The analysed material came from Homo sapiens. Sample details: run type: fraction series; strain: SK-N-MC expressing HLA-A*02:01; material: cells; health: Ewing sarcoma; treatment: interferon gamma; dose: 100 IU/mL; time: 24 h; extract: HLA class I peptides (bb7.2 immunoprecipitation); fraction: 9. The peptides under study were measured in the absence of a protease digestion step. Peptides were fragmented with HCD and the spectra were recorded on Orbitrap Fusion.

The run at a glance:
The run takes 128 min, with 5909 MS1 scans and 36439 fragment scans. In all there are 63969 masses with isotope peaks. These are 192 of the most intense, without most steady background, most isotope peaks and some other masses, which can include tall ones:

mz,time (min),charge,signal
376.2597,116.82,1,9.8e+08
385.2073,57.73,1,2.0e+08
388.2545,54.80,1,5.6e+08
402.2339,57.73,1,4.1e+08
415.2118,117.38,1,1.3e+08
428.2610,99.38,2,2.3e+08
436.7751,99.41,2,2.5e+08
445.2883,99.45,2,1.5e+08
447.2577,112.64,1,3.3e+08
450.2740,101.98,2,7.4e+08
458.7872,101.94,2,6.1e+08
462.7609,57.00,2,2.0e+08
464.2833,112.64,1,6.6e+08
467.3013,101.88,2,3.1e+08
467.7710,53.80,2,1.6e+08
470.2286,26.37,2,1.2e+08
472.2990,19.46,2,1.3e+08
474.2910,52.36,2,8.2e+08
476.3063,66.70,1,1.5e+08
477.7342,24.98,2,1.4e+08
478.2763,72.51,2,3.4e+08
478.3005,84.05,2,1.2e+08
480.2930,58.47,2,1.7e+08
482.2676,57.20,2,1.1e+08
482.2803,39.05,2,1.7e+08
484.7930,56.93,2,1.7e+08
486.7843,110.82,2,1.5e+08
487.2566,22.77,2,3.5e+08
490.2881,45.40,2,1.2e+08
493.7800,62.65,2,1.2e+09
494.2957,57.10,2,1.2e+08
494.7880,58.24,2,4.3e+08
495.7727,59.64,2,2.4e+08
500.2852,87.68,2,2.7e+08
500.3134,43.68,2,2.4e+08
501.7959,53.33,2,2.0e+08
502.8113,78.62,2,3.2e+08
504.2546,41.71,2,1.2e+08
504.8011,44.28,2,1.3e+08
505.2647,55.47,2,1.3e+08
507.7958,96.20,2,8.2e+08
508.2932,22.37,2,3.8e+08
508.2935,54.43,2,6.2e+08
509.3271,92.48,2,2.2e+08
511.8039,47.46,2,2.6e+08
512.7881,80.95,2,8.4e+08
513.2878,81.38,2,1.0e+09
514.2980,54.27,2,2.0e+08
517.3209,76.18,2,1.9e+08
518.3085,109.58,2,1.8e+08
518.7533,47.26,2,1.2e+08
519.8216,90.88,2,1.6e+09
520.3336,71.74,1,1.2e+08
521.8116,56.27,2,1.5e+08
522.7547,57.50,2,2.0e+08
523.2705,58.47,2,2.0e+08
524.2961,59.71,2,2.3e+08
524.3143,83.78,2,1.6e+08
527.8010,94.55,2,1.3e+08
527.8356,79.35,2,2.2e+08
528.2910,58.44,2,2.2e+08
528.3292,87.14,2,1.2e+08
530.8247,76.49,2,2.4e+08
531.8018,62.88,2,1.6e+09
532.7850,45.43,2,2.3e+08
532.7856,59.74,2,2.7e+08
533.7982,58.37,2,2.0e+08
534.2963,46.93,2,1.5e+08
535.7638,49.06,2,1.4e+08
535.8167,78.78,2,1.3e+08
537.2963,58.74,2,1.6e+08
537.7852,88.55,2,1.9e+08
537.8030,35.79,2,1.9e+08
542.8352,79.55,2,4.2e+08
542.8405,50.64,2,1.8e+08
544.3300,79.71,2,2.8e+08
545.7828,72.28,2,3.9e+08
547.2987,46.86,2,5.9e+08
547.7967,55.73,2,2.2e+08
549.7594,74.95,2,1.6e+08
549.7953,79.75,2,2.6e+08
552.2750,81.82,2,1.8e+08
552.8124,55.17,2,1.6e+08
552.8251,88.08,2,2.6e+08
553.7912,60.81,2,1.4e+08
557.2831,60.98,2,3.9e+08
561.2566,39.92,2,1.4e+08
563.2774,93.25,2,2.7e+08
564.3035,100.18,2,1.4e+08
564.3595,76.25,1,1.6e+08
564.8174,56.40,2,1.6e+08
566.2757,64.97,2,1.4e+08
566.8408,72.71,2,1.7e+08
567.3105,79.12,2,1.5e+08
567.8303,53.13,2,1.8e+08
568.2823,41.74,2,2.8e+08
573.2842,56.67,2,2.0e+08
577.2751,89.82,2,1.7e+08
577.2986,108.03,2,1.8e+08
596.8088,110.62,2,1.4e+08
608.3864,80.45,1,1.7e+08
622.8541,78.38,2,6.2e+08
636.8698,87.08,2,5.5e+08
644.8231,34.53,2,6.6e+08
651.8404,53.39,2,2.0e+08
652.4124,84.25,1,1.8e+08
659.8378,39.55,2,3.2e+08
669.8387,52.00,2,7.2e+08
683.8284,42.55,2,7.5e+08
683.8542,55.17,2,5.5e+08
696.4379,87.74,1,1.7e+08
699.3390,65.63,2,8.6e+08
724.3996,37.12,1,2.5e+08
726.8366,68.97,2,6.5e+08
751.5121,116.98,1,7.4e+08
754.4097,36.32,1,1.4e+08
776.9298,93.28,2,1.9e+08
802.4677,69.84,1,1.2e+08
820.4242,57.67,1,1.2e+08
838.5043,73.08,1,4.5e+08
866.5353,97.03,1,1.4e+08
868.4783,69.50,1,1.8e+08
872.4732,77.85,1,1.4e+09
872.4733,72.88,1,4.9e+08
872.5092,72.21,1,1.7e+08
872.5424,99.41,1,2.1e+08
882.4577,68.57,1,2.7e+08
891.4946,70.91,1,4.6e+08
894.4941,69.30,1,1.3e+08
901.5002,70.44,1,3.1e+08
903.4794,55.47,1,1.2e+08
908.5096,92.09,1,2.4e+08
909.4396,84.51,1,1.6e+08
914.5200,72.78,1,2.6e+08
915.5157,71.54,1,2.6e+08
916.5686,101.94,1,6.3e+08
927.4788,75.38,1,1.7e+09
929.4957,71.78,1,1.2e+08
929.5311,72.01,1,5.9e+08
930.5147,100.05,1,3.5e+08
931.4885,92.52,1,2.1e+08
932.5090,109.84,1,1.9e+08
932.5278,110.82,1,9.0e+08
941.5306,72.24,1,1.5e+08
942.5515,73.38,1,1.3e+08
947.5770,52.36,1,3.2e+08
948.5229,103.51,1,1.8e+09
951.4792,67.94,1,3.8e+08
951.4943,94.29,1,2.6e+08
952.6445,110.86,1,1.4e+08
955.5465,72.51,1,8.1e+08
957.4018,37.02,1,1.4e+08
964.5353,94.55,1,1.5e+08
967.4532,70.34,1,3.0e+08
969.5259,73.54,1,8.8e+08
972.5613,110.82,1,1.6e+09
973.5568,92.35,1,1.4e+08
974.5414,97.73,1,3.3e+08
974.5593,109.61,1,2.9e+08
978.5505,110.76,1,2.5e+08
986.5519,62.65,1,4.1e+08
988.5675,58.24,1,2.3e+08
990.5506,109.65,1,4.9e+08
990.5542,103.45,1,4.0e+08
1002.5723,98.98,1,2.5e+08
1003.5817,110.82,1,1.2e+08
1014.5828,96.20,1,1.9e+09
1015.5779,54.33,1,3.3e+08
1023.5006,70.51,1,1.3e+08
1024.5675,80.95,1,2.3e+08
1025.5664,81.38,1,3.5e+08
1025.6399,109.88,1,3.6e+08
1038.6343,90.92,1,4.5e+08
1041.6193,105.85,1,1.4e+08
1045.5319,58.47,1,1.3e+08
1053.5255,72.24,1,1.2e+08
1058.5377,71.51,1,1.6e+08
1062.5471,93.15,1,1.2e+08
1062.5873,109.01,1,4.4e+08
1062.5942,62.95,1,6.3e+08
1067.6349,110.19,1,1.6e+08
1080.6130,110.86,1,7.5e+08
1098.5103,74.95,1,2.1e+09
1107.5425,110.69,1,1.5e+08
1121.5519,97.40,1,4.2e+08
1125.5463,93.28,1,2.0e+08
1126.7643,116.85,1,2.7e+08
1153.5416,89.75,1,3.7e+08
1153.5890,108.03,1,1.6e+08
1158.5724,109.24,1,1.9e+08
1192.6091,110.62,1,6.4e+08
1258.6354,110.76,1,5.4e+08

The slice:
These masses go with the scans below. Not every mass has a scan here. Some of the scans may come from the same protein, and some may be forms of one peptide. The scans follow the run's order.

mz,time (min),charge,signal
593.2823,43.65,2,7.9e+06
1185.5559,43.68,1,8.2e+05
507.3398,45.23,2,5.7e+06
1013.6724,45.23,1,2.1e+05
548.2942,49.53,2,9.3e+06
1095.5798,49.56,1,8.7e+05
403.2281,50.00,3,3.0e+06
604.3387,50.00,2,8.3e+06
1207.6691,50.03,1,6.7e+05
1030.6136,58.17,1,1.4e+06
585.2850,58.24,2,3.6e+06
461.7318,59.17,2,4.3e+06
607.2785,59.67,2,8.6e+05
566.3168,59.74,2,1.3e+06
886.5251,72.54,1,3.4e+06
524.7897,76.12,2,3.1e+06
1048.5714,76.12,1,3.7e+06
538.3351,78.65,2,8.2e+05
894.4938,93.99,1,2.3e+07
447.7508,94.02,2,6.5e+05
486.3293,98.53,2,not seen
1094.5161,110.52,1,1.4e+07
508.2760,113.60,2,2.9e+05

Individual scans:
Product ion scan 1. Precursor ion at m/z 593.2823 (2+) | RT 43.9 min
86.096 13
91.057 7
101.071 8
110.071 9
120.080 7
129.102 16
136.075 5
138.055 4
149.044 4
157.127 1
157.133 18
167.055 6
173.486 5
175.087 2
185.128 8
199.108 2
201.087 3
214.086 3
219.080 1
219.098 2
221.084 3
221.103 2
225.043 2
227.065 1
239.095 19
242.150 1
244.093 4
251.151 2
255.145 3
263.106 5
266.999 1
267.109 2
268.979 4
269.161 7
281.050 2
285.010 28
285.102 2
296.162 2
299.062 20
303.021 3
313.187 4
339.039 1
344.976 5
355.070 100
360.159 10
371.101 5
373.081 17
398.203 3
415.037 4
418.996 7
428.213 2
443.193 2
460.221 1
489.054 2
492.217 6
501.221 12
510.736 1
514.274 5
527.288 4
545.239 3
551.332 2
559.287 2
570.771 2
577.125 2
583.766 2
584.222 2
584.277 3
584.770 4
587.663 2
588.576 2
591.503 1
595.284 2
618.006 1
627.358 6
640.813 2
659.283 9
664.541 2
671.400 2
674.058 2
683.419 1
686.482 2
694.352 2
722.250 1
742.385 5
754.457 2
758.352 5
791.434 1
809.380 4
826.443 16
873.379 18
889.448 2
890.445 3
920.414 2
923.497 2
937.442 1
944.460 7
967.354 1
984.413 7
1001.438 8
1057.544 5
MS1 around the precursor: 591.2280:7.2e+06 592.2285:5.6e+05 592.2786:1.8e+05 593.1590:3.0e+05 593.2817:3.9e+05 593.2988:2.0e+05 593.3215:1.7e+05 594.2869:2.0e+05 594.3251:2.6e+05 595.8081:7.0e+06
Marked peaks: imm. L/I at 86.10; imm. Q at 101.07; imm. H at 110.07; a2 at 157.13; b2 at 185.13; y2-H2O at 251.15; y2 at 269.16; b3-NH3 at 296.16; b3 at 313.19; y3 at 398.20; b4 at 428.21; y8-H2O^2+ at 492.22; y8^2+ at 501.22; b5 at 527.29; y4 at 545.24; precursor-H2O^2+ at 584.28; precursor-NH3^2+ at 584.77; y5-CH4SO at 595.28; y5 at 659.28; y6-CH4SO at 694.35; y6 at 758.35; y7-CH4SO at 809.38; y7 at 873.38; y8-CH4SO at 937.44; y8-NH3 at 984.41; y8 at 1001.44
Rank 1: ALQDVNM[+15.9949]EHL
Confidence: 0.99
Source protein: RecQ-mediated genome instability protein 1 (RMI1, Q9H9A7)

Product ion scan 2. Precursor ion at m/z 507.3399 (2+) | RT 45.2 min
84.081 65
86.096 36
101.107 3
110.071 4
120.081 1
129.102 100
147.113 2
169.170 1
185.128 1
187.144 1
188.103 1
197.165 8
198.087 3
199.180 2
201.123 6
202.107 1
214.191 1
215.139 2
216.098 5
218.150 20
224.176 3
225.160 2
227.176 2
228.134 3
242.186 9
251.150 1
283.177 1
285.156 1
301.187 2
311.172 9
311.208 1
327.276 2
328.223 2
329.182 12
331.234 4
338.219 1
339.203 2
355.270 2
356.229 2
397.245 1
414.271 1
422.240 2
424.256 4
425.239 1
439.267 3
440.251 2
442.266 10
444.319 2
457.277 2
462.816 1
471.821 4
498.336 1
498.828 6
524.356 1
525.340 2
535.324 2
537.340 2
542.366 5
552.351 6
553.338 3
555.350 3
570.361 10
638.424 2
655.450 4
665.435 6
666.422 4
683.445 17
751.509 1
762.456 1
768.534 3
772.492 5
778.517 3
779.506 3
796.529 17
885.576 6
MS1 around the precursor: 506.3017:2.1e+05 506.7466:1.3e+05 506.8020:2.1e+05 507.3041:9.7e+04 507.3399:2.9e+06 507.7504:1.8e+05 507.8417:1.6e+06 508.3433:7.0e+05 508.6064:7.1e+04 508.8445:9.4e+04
Marked peaks: imm. K-NH3 at 84.08; imm. L/I at 86.10; a1 at 101.11; y2-NH3 at 201.12; a2 at 214.19; y2 at 218.15; b2-H2O at 224.18; b2-NH3 at 225.16; b2 at 242.19; LNT-H2O internal at 311.17; TII internal at 328.22; LNT internal at 329.18; y3 at 331.23; b3-H2O at 338.22; b3-NH3 at 339.20; IIK internal at 355.27; b3 at 356.23; b4-H2O at 439.27; b4-NH3 at 440.25; LNTI internal at 442.27; y4 at 444.32; b4 at 457.28; b8^2+ at 462.82; precursor-H2O^2+ at 498.34; precursor-NH3^2+ at 498.83; a5 at 542.37; b5-H2O at 552.35; b5-NH3 at 553.34; b5 at 570.36; a6 at 655.45; b6-H2O at 665.44; b6-NH3 at 666.42; b6 at 683.45; a7 at 768.53; y7 at 772.49; b7-H2O at 778.52; b7-NH3 at 779.51; b7 at 796.53; y8 at 885.58
Rank 1: KLNTIIIKA
Confidence: 0.99
Source protein: Protein TASOR (TASOR, Q9UK61)

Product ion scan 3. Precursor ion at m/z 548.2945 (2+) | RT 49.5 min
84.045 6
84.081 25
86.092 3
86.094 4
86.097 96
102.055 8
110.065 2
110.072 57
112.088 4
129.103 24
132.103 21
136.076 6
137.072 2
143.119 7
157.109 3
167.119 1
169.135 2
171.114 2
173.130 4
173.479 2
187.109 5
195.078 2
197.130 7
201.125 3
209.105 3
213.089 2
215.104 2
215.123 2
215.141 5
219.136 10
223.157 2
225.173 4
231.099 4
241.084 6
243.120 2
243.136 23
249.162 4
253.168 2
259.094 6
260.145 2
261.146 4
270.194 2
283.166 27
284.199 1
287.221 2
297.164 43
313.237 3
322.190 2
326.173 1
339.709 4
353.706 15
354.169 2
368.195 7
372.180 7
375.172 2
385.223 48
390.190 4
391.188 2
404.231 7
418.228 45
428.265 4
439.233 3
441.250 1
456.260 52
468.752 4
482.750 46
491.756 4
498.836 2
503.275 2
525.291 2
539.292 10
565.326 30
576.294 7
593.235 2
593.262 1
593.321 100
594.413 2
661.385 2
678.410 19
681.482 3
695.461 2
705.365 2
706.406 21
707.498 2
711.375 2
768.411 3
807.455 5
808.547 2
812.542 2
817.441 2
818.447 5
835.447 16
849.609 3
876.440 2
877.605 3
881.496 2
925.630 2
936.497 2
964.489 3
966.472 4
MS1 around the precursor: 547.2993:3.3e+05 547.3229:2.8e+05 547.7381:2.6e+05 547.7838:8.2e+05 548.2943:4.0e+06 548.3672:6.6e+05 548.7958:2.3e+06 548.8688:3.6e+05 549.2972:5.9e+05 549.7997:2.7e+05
Marked peaks: imm. E-H2O at 84.05; imm. L/I at 86.10; imm. E at 102.06; imm. H at 110.07; imm. R-NH3 at 112.09; y1 at 132.10; AH internal at 209.11; EE-CO internal at 231.10; EE-H2O internal at 241.08; y2-H2O at 243.14; b2-NH3 at 253.17; EE internal at 259.09; y2 at 261.15; b2 at 270.19; b5^2+ at 297.16; AHI internal at 322.19; b6^2+ at 353.71; b3-NH3 at 368.20; y3-H2O at 372.18; b3 at 385.22; y3 at 390.19; b7^2+ at 418.23; a4 at 428.27; b4-NH3 at 439.23; b4 at 456.26; b8^2+ at 482.75; y4 at 503.28; precursor-H2O^2+ at 539.29; a5 at 565.33; b5-NH3 at 576.29; b5 at 593.32; a6 at 678.41; b6 at 706.41; y6 at 711.38; a7 at 807.46; b7-H2O at 817.44; b7 at 835.45; a8 at 936.50; b8 at 964.49
Rank 1: RLDAHIEEL
Confidence: 0.99
Source protein: Centrosomal protein of 63 kDa (CEP63, Q96MT8)
Another precursor seems to contribute: GLIIRKPVTV, charge 2, m/z 548.37; its peaks: b2 at 171.11; y2 at 219.14; b3 at 284.20; b6 at 681.48; y7 at 812.54; b8 at 877.61; y8 at 925.63

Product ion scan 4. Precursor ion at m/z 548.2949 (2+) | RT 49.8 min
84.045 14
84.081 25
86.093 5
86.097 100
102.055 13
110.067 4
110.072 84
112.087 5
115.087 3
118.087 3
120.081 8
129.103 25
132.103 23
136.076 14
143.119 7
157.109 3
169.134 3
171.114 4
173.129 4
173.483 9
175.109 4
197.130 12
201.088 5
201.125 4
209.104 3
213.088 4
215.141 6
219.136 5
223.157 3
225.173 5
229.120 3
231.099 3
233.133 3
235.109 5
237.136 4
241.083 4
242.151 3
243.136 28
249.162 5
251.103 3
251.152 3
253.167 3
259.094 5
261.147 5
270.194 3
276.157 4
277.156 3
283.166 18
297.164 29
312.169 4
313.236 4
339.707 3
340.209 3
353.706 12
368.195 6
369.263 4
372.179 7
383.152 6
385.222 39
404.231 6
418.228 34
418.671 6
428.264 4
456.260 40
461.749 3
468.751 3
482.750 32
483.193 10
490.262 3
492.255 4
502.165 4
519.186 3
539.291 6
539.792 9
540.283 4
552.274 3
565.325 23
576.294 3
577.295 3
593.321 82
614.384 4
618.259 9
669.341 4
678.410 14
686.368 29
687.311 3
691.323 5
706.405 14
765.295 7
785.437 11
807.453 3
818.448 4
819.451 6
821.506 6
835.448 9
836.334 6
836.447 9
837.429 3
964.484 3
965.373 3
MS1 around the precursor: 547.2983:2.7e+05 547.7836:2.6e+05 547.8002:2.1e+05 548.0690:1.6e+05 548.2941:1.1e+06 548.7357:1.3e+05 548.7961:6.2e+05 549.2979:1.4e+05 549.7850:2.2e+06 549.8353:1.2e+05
The same precursor as scan 3 and at about the same time. Shared peaks include that scan's b6, b6^2+, b7, b7^2+, b8, b8^2+, y1 and y2.
Marked peaks: imm. E-H2O at 84.05; imm. L/I at 86.10; imm. E at 102.06; imm. H at 110.07; imm. R-NH3 at 112.09; y1 at 132.10; LD-CO internal at 201.13; AH internal at 209.10; HI-CO internal at 223.16; LD internal at 229.12; EE-CO internal at 231.10; EE-H2O internal at 241.08; y2-H2O at 243.14; HI internal at 251.15; b2-NH3 at 253.17; EE internal at 259.09; y2 at 261.15; b2 at 270.19; b5^2+ at 297.16; b6^2+ at 353.71; b3-NH3 at 368.20; y3-H2O at 372.18; b3 at 385.22; b7^2+ at 418.23; a4 at 428.26; b4 at 456.26; b8^2+ at 482.75; precursor-H2O^2+ at 539.29; a5 at 565.33; b5-NH3 at 576.29; b5 at 593.32; a6 at 678.41; b6 at 706.41; a7 at 807.45; b7 at 835.45; b7 M+1 at 836.45; b8 at 964.48
Rank 1: RLDAHIEEL
Confidence: 0.99
Source protein: Centrosomal protein of 63 kDa (CEP63, Q96MT8)

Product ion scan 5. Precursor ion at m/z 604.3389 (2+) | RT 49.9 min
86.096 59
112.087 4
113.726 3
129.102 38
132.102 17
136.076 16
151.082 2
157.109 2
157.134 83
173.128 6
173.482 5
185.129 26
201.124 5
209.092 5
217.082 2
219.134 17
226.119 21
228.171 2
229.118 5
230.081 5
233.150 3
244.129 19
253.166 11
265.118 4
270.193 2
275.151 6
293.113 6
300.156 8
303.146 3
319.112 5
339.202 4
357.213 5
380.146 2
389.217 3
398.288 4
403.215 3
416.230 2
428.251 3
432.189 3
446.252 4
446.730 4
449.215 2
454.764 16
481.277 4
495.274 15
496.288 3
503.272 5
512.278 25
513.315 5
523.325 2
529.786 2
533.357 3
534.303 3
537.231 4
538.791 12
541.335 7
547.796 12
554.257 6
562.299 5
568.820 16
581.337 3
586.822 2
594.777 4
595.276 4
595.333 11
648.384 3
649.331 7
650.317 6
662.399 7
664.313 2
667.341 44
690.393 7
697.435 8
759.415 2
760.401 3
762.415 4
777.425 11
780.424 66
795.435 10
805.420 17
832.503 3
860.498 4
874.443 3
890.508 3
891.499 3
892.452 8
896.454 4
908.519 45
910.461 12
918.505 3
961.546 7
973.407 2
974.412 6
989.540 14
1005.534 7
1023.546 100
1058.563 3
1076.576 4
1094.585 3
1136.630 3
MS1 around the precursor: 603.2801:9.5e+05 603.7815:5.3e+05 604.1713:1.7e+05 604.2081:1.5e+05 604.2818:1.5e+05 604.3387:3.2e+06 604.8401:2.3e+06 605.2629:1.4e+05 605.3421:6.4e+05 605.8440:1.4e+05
Marked peaks: imm. L/I at 86.10; imm. R-NH3 at 112.09; y1 at 132.10; imm. Y at 136.08; a2 at 157.13; b2 at 185.13; y2-H2O at 201.12; ES internal at 217.08; y2 at 219.13; LD internal at 229.12; DK internal at 244.13; YE-CO internal at 265.12; IR internal at 270.19; YE internal at 293.11; b3 at 300.16; LDK internal at 357.21; YES internal at 380.15; KIR internal at 398.29; b4 at 428.25; y7-NH3^2+ at 446.25; RYE internal at 449.22; y7^2+ at 454.76; b8^2+ at 495.27; y8-H2O^2+ at 503.27; y8^2+ at 512.28; DKIR internal at 513.32; b5-H2O at 523.33; b9-H2O^2+ at 529.79; b9^2+ at 538.79; b5 at 541.34; IRYE internal at 562.30; y9^2+ at 568.82; precursor-H2O^2+ at 595.33; y5-H2O at 649.33; y5-NH3 at 650.32; y5 at 667.34; b6 at 697.44; y6-H2O at 762.42; y6 at 780.42; a7 at 832.50; b7 at 860.50; y7-H2O at 890.51; y7-NH3 at 891.50; y7 at 908.52; a8 at 961.55; b8 at 989.54; y8-H2O at 1005.53; y8 at 1023.55; b9-H2O at 1058.56; b9 at 1076.58; y9 at 1136.63
Rank 1: ALDKIRYESL
Confidence: 0.99
Source protein: Heat shock protein HSP 90-beta (HSP90AB1, P08238) (or a close relative)

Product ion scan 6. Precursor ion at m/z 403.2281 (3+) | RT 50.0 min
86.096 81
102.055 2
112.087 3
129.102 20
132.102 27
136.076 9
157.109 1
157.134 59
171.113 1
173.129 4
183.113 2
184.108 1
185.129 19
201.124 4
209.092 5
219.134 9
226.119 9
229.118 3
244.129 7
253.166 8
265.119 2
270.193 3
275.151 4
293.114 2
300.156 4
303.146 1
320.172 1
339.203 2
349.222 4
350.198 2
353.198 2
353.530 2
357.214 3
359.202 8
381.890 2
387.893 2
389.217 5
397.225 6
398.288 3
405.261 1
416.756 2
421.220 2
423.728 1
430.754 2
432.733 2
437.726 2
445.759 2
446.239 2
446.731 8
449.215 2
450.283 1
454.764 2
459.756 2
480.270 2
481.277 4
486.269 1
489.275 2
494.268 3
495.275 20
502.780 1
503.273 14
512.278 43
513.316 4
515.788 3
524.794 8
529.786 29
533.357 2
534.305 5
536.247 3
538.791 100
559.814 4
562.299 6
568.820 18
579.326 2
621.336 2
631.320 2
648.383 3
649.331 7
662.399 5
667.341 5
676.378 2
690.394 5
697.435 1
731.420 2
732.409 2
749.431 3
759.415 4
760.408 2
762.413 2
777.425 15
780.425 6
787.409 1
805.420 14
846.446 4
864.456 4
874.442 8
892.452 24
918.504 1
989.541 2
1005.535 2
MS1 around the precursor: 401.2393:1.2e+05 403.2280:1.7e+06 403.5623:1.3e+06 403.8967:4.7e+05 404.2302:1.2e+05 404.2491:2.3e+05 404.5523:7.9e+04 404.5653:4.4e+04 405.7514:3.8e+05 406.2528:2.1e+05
The same neutral mass as scan 5, at another charge and at about the same time. Recurring here: that scan's b9^2+, y1, y2, y5, y6, y7^2+, y8^2+ and y9^2+.
Marked peaks: imm. L/I at 86.10; imm. E at 102.06; imm. R-NH3 at 112.09; y1 at 132.10; imm. Y at 136.08; a2 at 157.13; b2 at 185.13; y2-H2O at 201.12; y2 at 219.13; LD internal at 229.12; DK internal at 244.13; YE-CO internal at 265.12; IR internal at 270.19; YE internal at 293.11; b3 at 300.16; RY internal at 320.17; b6^2+ at 349.22; LDK internal at 357.21; precursor-H2O^3+ at 397.23; KIR internal at 398.29; b7^2+ at 430.75; y7-H2O^2+ at 445.76; RYE internal at 449.22; y7^2+ at 454.76; b8-H2O^2+ at 486.27; b8^2+ at 495.28; y8-H2O^2+ at 503.27; y8^2+ at 512.28; DKIR internal at 513.32; b9-H2O^2+ at 529.79; RYES internal at 536.25; b9^2+ at 538.79; y9-H2O^2+ at 559.81; IRYE internal at 562.30; y9^2+ at 568.82; y5-H2O at 649.33; y5 at 667.34; b6 at 697.44; y6-H2O at 762.41; y6 at 780.43; b8 at 989.54; y8-H2O at 1005.54
Rank 1: ALDKIRYESL
Confidence: 0.99
Source protein: Heat shock protein HSP 90-beta (HSP90AB1, P08238) (or a close relative)

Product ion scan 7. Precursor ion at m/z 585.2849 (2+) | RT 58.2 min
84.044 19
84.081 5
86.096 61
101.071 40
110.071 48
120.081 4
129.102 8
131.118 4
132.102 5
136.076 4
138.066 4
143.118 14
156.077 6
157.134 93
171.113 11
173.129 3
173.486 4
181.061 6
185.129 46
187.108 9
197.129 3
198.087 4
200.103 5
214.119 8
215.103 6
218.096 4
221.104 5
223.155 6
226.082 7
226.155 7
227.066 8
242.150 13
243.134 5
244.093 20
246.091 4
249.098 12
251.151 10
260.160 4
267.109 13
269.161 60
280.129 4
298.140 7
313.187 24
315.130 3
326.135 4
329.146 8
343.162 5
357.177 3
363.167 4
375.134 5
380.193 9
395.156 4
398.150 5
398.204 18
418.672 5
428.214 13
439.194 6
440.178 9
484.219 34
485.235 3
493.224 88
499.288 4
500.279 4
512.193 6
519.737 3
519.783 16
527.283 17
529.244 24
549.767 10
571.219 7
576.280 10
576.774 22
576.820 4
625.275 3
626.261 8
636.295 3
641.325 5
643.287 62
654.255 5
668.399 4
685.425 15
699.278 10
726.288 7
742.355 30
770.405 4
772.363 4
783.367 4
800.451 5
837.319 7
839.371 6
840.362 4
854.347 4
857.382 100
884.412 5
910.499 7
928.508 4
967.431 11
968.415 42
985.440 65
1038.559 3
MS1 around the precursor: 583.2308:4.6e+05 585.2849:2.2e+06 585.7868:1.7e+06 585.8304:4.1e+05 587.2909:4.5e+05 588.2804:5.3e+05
Relative to scan 1, this peptide measures about 15.99 Da lighter. Recurring here: scan 1's b2, b3, b4, b5, y2 and y3. Moved by the same mass: that scan's y4 to 529.24, y5 to 643.29, y6 to 742.36, y7 to 857.38, y8 to 985.44.
Marked peaks: imm. E-H2O at 84.04; imm. L/I at 86.10; imm. Q at 101.07; imm. H at 110.07; y1 at 132.10; a2 at 157.13; b2 at 185.13; DV-CO internal at 187.11; VN internal at 214.12; DV internal at 215.10; NM-CO internal at 218.10; QD internal at 244.09; NM internal at 246.09; EH-H2O internal at 249.10; y2-H2O at 251.15; EH internal at 267.11; y2 at 269.16; b3 at 313.19; DVN internal at 329.15; QDV internal at 343.16; LQD internal at 357.18; y6-NH3^2+ at 363.17; NME internal at 375.13; y3-H2O at 380.19; MEH internal at 398.15; y3 at 398.20; b4 at 428.21; y8-H2O^2+ at 484.22; y8^2+ at 493.22; a5 at 499.29; NMEH internal at 512.19; b9^2+ at 519.74; b5 at 527.28; y4 at 529.24; y9^2+ at 549.77; precursor-H2O^2+ at 576.28; precursor-NH3^2+ at 576.77; y5-H2O at 625.28; y5-NH3 at 626.26; b6 at 641.33; y5 at 643.29; y6 at 742.36; b7 at 772.36; y7-H2O at 839.37; y7-NH3 at 840.36; y7 at 857.38; y8-H2O at 967.43; y8-NH3 at 968.42; y8 at 985.44
Rank 1: ALQDVNMEHL
Confidence: 0.99
Source protein: RecQ-mediated genome instability protein 1 (RMI1, Q9H9A7)
Another precursor seems to contribute: GLAQDPKSLQL, charge 2, m/z 585.33; its peaks: b2 at 171.11; b3 at 242.15; y2 at 260.16; b5 at 485.24; y6 at 685.43; y7 at 800.45; b9 at 910.50; y8 at 928.51; b10 at 1038.56

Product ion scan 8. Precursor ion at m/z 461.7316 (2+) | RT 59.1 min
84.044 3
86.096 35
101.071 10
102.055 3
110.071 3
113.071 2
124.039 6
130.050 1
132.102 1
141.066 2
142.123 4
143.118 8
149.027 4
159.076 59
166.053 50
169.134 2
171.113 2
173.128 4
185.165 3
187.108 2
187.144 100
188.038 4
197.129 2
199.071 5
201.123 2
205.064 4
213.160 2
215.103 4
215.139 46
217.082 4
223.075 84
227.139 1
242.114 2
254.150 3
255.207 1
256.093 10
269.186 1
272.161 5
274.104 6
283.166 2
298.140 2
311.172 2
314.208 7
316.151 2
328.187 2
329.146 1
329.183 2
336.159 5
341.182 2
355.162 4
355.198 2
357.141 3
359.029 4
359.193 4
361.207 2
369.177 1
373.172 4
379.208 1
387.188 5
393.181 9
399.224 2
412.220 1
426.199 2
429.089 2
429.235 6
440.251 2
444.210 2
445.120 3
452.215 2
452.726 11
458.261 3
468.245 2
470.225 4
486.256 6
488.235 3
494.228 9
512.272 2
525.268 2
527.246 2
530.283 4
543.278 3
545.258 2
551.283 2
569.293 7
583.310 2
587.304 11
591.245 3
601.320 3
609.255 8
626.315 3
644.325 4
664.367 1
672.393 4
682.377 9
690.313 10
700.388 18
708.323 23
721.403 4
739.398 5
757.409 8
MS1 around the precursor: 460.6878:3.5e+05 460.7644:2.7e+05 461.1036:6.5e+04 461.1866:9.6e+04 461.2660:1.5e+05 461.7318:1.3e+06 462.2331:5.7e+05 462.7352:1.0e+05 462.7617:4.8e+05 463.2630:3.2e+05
Marked peaks: imm. L/I at 86.10; y1-CH4SO at 102.06; GI-CO internal at 143.12; y2-CH4SO at 159.08; y1 at 166.05; GI internal at 171.11; IV-CO internal at 185.17; VD-CO internal at 187.11; a2 at 187.14; b2-H2O at 197.13; DT-H2O internal at 199.07; y2-H2O at 205.06; IV internal at 213.16; VD internal at 215.10; b2 at 215.14; DT internal at 217.08; y2 at 223.08; DTG-H2O internal at 256.09; y3-CH4SO at 272.16; DTG internal at 274.10; VDT-H2O internal at 298.14; b3 at 314.21; VDT internal at 316.15; IVD internal at 328.19; y4-CH4SO at 329.18; y3 at 336.16; VDTG internal at 373.17; DTGI internal at 387.19; y4 at 393.18; b4 at 429.24; precursor-H2O^2+ at 452.73; y5 at 494.23; b5-H2O at 512.27; b5 at 530.28; y6-CH4SO at 545.26; b6-H2O at 569.29; b6 at 587.30; y6-H2O at 591.25; y6 at 609.26; y7-CH4SO at 644.33; a7 at 672.39; b7-H2O at 682.38; y7-H2O at 690.31; b7 at 700.39; y7 at 708.32; b8-H2O at 739.40; b8 at 757.41
Rank 1: TIVDTGIGM[+15.9949]
Confidence: 0.50
Alternative assignments: TLVDTGIGM[+15.9949] - 0.50
These differ only by I and L, which have the same mass.
Source protein: Heat shock protein HSP 90-beta (HSP90AB1, P08238) (or a close relative)

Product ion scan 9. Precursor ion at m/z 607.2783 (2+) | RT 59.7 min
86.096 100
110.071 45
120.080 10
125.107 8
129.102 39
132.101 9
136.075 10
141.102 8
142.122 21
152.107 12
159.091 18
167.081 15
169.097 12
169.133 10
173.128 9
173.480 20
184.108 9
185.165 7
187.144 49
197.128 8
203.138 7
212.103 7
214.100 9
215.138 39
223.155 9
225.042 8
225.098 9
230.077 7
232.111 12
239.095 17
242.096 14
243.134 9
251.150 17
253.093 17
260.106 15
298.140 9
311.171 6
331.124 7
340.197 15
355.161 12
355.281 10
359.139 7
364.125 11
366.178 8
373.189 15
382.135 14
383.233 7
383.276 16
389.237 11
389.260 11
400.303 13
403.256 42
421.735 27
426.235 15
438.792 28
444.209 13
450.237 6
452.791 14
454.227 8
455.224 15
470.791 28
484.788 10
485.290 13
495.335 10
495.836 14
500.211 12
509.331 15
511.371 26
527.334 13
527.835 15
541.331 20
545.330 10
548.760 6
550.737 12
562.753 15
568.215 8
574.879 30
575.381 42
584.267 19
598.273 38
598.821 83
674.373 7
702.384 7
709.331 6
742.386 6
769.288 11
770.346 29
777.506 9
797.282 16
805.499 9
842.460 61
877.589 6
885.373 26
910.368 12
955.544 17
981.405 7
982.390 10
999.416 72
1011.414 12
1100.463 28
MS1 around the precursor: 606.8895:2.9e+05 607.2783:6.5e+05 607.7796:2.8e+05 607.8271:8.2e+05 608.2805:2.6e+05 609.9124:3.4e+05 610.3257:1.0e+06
Marked peaks: imm. L/I at 86.10; imm. H at 110.07; imm. W at 159.09; a2 at 187.14; b2-H2O at 197.13; y2 at 203.14; b2 at 215.14; b3-H2O at 311.17; TND internal at 331.12; y3 at 340.20; EDH-H2O internal at 364.13; DHL internal at 366.18; EDH internal at 382.14; b4 at 444.21; y4 at 455.22; y8^2+ at 500.21; y9^2+ at 550.74; b9^2+ at 562.75; WEDH internal at 568.22; y5 at 584.27; precursor-H2O^2+ at 598.27; y6 at 770.35; y7 at 885.37; y8-H2O at 981.41; y8-NH3 at 982.39; y8 at 999.42; b8 at 1011.41; y9 at 1100.46
Rank 1: LTNDWEDHLA
Confidence: 0.99
Source protein: Heat shock protein HSP 90-beta (HSP90AB1, P08238) (or a close relative)

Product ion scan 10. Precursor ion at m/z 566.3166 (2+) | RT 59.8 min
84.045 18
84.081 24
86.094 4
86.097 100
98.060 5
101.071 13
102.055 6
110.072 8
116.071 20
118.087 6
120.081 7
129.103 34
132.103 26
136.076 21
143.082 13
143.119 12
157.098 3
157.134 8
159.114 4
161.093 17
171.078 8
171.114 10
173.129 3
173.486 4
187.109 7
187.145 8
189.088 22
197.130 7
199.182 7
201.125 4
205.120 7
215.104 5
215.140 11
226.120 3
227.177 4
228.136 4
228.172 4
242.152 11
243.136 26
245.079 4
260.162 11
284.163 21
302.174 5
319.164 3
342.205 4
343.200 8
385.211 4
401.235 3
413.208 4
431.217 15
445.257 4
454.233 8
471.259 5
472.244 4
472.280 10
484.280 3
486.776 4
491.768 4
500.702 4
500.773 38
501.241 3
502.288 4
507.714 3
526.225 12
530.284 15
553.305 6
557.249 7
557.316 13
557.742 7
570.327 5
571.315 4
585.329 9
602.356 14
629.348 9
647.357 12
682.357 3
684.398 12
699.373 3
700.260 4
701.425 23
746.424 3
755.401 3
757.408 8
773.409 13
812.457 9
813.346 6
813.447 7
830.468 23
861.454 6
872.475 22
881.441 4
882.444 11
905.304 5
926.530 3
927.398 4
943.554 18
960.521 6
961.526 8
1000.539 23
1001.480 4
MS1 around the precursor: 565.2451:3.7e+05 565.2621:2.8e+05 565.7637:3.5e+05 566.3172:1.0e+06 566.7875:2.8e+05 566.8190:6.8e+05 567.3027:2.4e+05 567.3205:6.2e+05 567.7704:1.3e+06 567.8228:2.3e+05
Marked peaks: imm. E-H2O at 84.05; imm. K-NH3 at 84.08; imm. L/I at 86.10; imm. Q at 101.07; imm. E at 102.06; y1 at 132.10; a2 at 161.09; b2-H2O at 171.08; DV-CO internal at 187.11; TL-CO internal at 187.15; b2 at 189.09; TL-H2O internal at 197.13; DV internal at 215.10; TL internal at 215.14; VQ internal at 228.14; VK internal at 228.17; y2-H2O at 242.15; y2-NH3 at 243.14; y2 at 260.16; b3-H2O at 284.16; b3 at 302.17; y3-NH3 at 342.21; VKD internal at 343.20; b4-H2O at 413.21; b4 at 431.22; KDVQ internal at 471.26; EVKD internal at 472.24; y8^2+ at 472.28; b9-H2O^2+ at 491.77; b9^2+ at 500.77; a5 at 502.29; b5 at 530.28; precursor-H2O^2+ at 557.32; y5-NH3 at 585.33; y5 at 602.36; y6-NH3 at 684.40; y6 at 701.43; b7-H2O at 755.40; b7 at 773.41; y7-H2O at 812.46; y7-NH3 at 813.45; y7 at 830.47; b8 at 872.48; y8-NH3 at 926.53; y8 at 943.55; b9 at 1000.54
Rank 1: STLEVKDVQL
Confidence: 0.99
Source protein: Transcription initiation factor TFIID subunit 12 (TAF12, Q16514)
Another precursor seems to contribute: RMIEVQDEL, charge 2, m/z 566.79; its peaks: b3 at 401.24; b5 at 629.35; b6 at 757.41; b8 at 1001.48

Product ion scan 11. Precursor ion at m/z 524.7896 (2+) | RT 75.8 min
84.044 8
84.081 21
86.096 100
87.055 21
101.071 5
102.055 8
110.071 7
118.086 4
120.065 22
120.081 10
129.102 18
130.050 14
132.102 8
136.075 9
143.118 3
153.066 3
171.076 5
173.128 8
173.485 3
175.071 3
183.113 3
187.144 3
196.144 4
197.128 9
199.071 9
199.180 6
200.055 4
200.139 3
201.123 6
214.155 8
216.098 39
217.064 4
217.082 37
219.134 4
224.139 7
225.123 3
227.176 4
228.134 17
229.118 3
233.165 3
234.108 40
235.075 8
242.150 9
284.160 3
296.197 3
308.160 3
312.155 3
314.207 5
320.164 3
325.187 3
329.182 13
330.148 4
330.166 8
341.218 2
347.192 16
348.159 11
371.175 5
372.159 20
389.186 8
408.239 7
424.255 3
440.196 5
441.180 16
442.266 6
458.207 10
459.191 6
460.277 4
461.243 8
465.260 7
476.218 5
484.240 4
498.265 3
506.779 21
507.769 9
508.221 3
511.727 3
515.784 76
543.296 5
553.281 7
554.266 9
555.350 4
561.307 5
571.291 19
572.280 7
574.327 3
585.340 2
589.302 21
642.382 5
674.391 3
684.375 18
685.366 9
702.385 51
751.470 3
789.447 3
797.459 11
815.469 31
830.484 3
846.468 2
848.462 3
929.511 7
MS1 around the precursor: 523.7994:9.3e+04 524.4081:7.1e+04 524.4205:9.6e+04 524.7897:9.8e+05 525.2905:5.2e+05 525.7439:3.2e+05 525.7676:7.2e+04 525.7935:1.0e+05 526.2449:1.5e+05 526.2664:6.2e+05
Marked peaks: imm. Q-NH3 at 84.04; imm. L/I at 86.10; imm. N at 87.06; a1 at 101.07; y1-H2O at 102.06; y1 at 120.07; SL-CO internal at 173.13; SL-H2O internal at 183.11; LI-CO internal at 199.18; IN-CO internal at 200.14; SL internal at 201.12; a2 at 214.16; y2-H2O at 216.10; M[+15.9949]S-H2O internal at 217.06; y2-NH3 at 217.08; b2-H2O at 224.14; b2-NH3 at 225.12; LI internal at 227.18; IN internal at 228.13; y2 at 234.11; M[+15.9949]S internal at 235.08; b2 at 242.15; SLI-H2O internal at 296.20; SLI internal at 314.21; b3-CH4SO at 325.19; y3-H2O at 329.18; LM[+15.9949]S-H2O internal at 330.15; y3-NH3 at 330.17; IIN internal at 341.22; y3 at 347.19; LM[+15.9949]S internal at 348.16; b3-H2O at 371.18; b3-NH3 at 372.16; b3 at 389.19; y4-H2O at 442.27; b4-H2O at 458.21; b4-NH3 at 459.19; y4 at 460.28; LM[+15.9949]SL internal at 461.24; b4 at 476.22; precursor-H2O^2+ at 515.78; y5-H2O at 555.35; a5 at 561.31; b5-H2O at 571.29; b5-NH3 at 572.28; b5 at 589.30; y6-H2O at 642.38; a6 at 674.39; b6-H2O at 684.38; b6 at 702.39; b7-CH4SO at 751.47; b7-H2O at 797.46; b7 at 815.47; b8 at 929.51
Rank 1: QLM[+15.9949]SLIINT
Confidence: 0.99
Source protein: Heat shock protein HSP 90-beta (HSP90AB1, P08238) (or a close relative)

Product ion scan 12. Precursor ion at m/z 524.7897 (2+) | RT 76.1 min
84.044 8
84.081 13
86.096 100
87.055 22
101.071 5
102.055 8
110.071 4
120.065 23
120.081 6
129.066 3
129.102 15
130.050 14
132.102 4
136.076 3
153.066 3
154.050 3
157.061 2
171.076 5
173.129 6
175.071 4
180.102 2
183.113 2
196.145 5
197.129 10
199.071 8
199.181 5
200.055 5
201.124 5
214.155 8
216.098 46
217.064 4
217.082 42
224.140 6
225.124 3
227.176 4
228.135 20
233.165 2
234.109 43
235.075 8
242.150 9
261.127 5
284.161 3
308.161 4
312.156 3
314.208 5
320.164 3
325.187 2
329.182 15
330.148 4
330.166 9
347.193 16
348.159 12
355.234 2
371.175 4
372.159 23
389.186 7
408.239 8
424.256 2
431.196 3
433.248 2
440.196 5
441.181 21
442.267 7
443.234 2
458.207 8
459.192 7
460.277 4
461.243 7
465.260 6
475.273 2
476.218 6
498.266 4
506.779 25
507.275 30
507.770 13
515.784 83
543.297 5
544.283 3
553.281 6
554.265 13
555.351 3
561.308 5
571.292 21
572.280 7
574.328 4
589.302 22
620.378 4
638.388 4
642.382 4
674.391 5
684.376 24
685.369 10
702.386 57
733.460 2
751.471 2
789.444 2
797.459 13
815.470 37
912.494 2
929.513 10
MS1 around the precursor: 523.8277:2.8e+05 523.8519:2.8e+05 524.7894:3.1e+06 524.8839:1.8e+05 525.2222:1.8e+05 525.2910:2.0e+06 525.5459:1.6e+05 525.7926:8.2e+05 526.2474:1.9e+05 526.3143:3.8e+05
The same precursor as scan 11 and at about the same time. The peaks in common include that scan's b5, b6, b7, b8, y1, y2, y3 and y4.
Marked peaks: imm. Q-NH3 at 84.04; imm. L/I at 86.10; imm. N at 87.06; a1 at 101.07; y1-H2O at 102.06; y1 at 120.07; SL-CO internal at 173.13; SL-H2O internal at 183.11; LI-CO internal at 199.18; SL internal at 201.12; a2 at 214.16; y2-H2O at 216.10; M[+15.9949]S-H2O internal at 217.06; y2-NH3 at 217.08; b2-H2O at 224.14; b2-NH3 at 225.12; LI internal at 227.18; IN internal at 228.14; y2 at 234.11; M[+15.9949]S internal at 235.08; b2 at 242.15; LM[+15.9949] internal at 261.13; SLI internal at 314.21; b3-CH4SO at 325.19; y3-H2O at 329.18; LM[+15.9949]S-H2O internal at 330.15; y3-NH3 at 330.17; y3 at 347.19; LM[+15.9949]S internal at 348.16; b3-H2O at 371.18; b3-NH3 at 372.16; b3 at 389.19; y4-H2O at 442.27; b4-H2O at 458.21; b4-NH3 at 459.19; y4 at 460.28; LM[+15.9949]SL internal at 461.24; b4 at 476.22; precursor-H2O^2+ at 515.78; y5-H2O at 555.35; a5 at 561.31; b5-H2O at 571.29; b5-NH3 at 572.28; b5 at 589.30; b6-CH4SO at 638.39; y6-H2O at 642.38; a6 at 674.39; b6-H2O at 684.38; b6 at 702.39; b7-CH4SO at 751.47; b7-H2O at 797.46; b7 at 815.47; b8-NH3 at 912.49; b8 at 929.51
Rank 1: QLM[+15.9949]SLIINT
Confidence: 0.99
Source protein: Heat shock protein HSP 90-beta (HSP90AB1, P08238) (or a close relative)

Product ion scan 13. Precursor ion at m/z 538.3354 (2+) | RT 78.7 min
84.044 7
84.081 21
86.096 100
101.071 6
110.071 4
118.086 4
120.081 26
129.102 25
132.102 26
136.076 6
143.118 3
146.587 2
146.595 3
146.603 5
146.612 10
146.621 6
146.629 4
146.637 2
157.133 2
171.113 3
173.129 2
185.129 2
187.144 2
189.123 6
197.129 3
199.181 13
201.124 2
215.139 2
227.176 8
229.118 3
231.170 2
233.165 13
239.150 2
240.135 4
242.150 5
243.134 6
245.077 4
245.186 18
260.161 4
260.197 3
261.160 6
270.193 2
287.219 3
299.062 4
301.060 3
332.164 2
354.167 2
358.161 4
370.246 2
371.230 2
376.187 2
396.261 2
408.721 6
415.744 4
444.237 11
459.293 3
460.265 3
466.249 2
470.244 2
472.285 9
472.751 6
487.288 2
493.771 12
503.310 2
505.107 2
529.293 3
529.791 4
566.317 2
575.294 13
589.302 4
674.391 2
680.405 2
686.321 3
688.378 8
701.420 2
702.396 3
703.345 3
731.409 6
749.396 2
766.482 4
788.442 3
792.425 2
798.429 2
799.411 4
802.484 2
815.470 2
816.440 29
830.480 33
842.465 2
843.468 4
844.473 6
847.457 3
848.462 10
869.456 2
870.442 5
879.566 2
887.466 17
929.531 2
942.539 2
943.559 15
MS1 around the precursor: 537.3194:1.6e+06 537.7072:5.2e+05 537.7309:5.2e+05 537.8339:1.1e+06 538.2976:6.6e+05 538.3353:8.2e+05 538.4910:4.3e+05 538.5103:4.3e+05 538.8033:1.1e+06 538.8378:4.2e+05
Marked peaks: -
Rank 1: unidentified

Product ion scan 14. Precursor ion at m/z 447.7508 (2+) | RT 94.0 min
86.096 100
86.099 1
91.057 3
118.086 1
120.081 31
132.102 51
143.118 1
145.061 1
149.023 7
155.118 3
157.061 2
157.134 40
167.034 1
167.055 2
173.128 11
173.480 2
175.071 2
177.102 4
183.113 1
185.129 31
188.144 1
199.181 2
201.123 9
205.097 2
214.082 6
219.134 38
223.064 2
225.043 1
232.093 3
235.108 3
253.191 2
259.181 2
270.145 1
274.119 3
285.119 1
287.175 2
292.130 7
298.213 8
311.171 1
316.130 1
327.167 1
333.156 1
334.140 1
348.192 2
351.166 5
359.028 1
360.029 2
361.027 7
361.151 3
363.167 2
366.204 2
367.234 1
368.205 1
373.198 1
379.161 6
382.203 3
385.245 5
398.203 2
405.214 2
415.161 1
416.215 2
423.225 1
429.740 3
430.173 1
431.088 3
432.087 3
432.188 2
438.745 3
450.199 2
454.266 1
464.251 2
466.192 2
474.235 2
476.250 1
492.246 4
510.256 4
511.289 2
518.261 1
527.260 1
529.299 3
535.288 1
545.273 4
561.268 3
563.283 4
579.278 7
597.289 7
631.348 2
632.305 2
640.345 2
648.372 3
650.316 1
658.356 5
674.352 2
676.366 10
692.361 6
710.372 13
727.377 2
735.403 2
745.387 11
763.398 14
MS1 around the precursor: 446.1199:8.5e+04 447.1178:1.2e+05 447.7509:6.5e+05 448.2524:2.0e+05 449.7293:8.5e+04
Marked peaks: imm. L/I at 86.10; imm. F at 120.08; y1 at 132.10; SG internal at 145.06; SS-H2O internal at 157.06; a2 at 157.13; SS internal at 175.07; GF-CO internal at 177.10; b2 at 185.13; y2-H2O at 201.12; GF internal at 205.10; SSG-H2O internal at 214.08; y2 at 219.13; SSG internal at 232.09; FS internal at 235.11; SGF-H2O internal at 274.12; SGF internal at 292.13; b3 at 298.21; y3-H2O at 348.19; y3 at 366.20; b4-H2O at 367.23; SSGF internal at 379.16; b4 at 385.25; y4-H2O at 405.21; y4 at 423.23; precursor-H2O^2+ at 438.75; b5-H2O at 454.27; y5-H2O at 492.25; y5 at 510.26; b6-H2O at 511.29; b6 at 529.30; y6-H2O at 579.28; y6 at 597.29; a7 at 648.37; b7-H2O at 658.36; b7 at 676.37; y7-H2O at 692.36; y7 at 710.37; a8 at 735.40; b8-H2O at 745.39; b8 at 763.40
Rank 1: ALLSSGFSL
Confidence: 0.99
Source protein: Heat shock protein HSP 90-beta (HSP90AB1, P08238) (or a close relative)

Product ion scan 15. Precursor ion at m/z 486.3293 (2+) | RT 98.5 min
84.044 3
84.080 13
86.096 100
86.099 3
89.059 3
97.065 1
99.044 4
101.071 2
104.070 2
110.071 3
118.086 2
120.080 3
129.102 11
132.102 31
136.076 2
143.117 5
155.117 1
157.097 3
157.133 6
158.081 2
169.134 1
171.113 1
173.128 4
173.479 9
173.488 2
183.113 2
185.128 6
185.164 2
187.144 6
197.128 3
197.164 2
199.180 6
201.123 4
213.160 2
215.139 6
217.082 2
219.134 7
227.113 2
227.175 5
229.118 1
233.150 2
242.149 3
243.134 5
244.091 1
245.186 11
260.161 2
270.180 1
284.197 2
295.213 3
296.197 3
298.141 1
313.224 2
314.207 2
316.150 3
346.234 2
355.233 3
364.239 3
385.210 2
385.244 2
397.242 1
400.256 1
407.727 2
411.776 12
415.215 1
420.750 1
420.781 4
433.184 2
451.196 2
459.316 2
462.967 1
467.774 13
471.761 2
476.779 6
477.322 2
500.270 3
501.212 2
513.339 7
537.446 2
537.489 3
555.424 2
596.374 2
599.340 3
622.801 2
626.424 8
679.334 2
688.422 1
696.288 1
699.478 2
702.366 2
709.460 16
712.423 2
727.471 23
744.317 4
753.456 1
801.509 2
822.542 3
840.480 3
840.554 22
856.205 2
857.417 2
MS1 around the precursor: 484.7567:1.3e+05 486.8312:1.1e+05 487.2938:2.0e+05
Marked peaks: imm. K-NH3 at 84.08; imm. L/I at 86.10; y1 at 132.10; AL-CO internal at 157.13; LS-CO internal at 173.13; b2-NH3 at 183.11; AL internal at 185.13; LT-CO internal at 187.14; LT-H2O internal at 197.13; LS internal at 201.12; LT internal at 215.14; y2-H2O at 227.18; y2 at 245.19; b3-H2O at 295.21; b3-NH3 at 296.20; b3 at 313.22; LSL internal at 314.21; y3 at 346.23; b7-H2O^2+ at 355.23; b7^2+ at 364.24; ALSL internal at 385.24; b4 at 400.26; b8-H2O^2+ at 411.78; b8^2+ at 420.78; y4 at 459.32; precursor-H2O^2+ at 477.32; b5 at 513.34; b6 at 626.42; a7 at 699.48; b7-H2O at 709.46; b7 at 727.47; b8-H2O at 822.54; b8 at 840.55
Rank 1: KALSLLTLL
Confidence: 0.99
Source protein: Protein TASOR (TASOR, Q9UK61)

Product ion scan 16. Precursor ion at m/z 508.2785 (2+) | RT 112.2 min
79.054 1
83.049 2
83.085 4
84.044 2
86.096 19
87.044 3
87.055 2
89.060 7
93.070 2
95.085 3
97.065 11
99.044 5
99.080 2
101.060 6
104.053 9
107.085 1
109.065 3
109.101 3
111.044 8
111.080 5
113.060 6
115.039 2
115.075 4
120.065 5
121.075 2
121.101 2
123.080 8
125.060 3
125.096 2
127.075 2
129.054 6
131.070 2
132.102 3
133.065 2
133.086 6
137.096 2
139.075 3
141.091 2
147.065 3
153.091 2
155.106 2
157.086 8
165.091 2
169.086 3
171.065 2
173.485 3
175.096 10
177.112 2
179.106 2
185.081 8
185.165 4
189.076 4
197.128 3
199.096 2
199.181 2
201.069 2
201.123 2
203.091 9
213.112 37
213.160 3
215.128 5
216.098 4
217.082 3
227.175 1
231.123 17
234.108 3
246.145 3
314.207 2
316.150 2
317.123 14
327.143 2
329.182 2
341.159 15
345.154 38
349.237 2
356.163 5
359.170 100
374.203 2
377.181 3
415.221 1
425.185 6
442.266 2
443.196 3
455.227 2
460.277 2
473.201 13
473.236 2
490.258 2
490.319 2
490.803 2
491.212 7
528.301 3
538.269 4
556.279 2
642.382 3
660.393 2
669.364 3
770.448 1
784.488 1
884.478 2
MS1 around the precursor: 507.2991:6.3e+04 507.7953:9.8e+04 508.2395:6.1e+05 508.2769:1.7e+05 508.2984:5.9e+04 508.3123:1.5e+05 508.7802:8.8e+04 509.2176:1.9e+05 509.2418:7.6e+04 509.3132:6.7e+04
Relative to scan 11, this peptide measures about 33.02 Da lighter. Shared peaks include scan 11's y1, y2 and y4. Shifted by that mass: that scan's b3 to 356.16, b4 to 443.20, b5 to 556.28, b6 to 669.36.
Marked peaks: a1 at 84.04; imm. L/I at 86.10; imm. N at 87.06; imm. M at 104.05; y1 at 120.07; a2 at 197.13; y2-H2O at 216.10; y2-NH3 at 217.08; y2 at 234.11; y3-H2O at 329.18; b3 at 356.16; b4-H2O at 425.19; y4-H2O at 442.27; b4 at 443.20; y4 at 460.28; b5-H2O at 538.27; b5 at 556.28; y6-H2O at 642.38; y6 at 660.39; b6 at 669.36
Rank 1: [-17.0265]-QLMSLIINT
Confidence: 0.90
Source protein: Heat shock protein HSP 90-beta (HSP90AB1, P08238) (or a close relative)

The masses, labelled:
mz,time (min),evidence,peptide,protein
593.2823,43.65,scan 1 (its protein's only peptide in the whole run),ALQDVNM[+15.9949]EHL,RMI1 (rests on one peptide)
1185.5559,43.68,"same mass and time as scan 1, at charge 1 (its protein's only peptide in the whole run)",ALQDVNM[+15.9949]EHL,RMI1 (rests on one peptide)
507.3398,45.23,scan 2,KLNTIIIKA,TASOR
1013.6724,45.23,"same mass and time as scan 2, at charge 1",KLNTIIIKA,TASOR
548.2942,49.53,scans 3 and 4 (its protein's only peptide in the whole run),RLDAHIEEL,CEP63 (rests on one peptide)
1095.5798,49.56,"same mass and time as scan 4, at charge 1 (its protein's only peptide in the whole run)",RLDAHIEEL,CEP63 (rests on one peptide)
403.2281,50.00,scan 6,ALDKIRYESL,HSP90AB1 (or a close relative)
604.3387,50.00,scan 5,ALDKIRYESL,HSP90AB1 (or a close relative)
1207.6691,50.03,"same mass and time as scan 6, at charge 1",ALDKIRYESL,HSP90AB1 (or a close relative)
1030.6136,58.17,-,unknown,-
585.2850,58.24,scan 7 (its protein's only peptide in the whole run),ALQDVNMEHL,RMI1 (rests on one peptide)
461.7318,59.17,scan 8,TIVDTGIGM[+15.9949] (I or L uncertain),HSP90AB1 (or a close relative)
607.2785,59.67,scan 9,LTNDWEDHLA,HSP90AB1 (or a close relative)
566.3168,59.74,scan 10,STLEVKDVQL,TAF12
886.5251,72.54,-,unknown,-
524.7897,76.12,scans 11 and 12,QLM[+15.9949]SLIINT,HSP90AB1 (or a close relative)
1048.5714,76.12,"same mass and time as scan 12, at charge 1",QLM[+15.9949]SLIINT,HSP90AB1 (or a close relative)
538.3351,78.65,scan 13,unknown,-
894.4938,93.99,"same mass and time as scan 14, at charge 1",ALLSSGFSL,HSP90AB1 (or a close relative)
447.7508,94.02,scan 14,ALLSSGFSL,HSP90AB1 (or a close relative)
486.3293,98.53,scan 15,KALSLLTLL,TASOR
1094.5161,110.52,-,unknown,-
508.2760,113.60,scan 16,[-17.0265]-QLMSLIINT,HSP90AB1 (or a close relative)

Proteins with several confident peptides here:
- Scans 2 and 15: 2 peptides of Protein TASOR (TASOR, Q9UK61). These scans cover residues 1084-1092 and 1384-1392 of its 1670 residues.
- Scans 5, 6, 8, 9, 11, 12, 14 and 16: 5 peptides of Heat shock protein HSP 90-beta (HSP90AB1, P08238). These scans cover residues 23-31, 50-59, 85-93, 308-317 and 662-670 of its 724 residues. Each could also come from a close relative.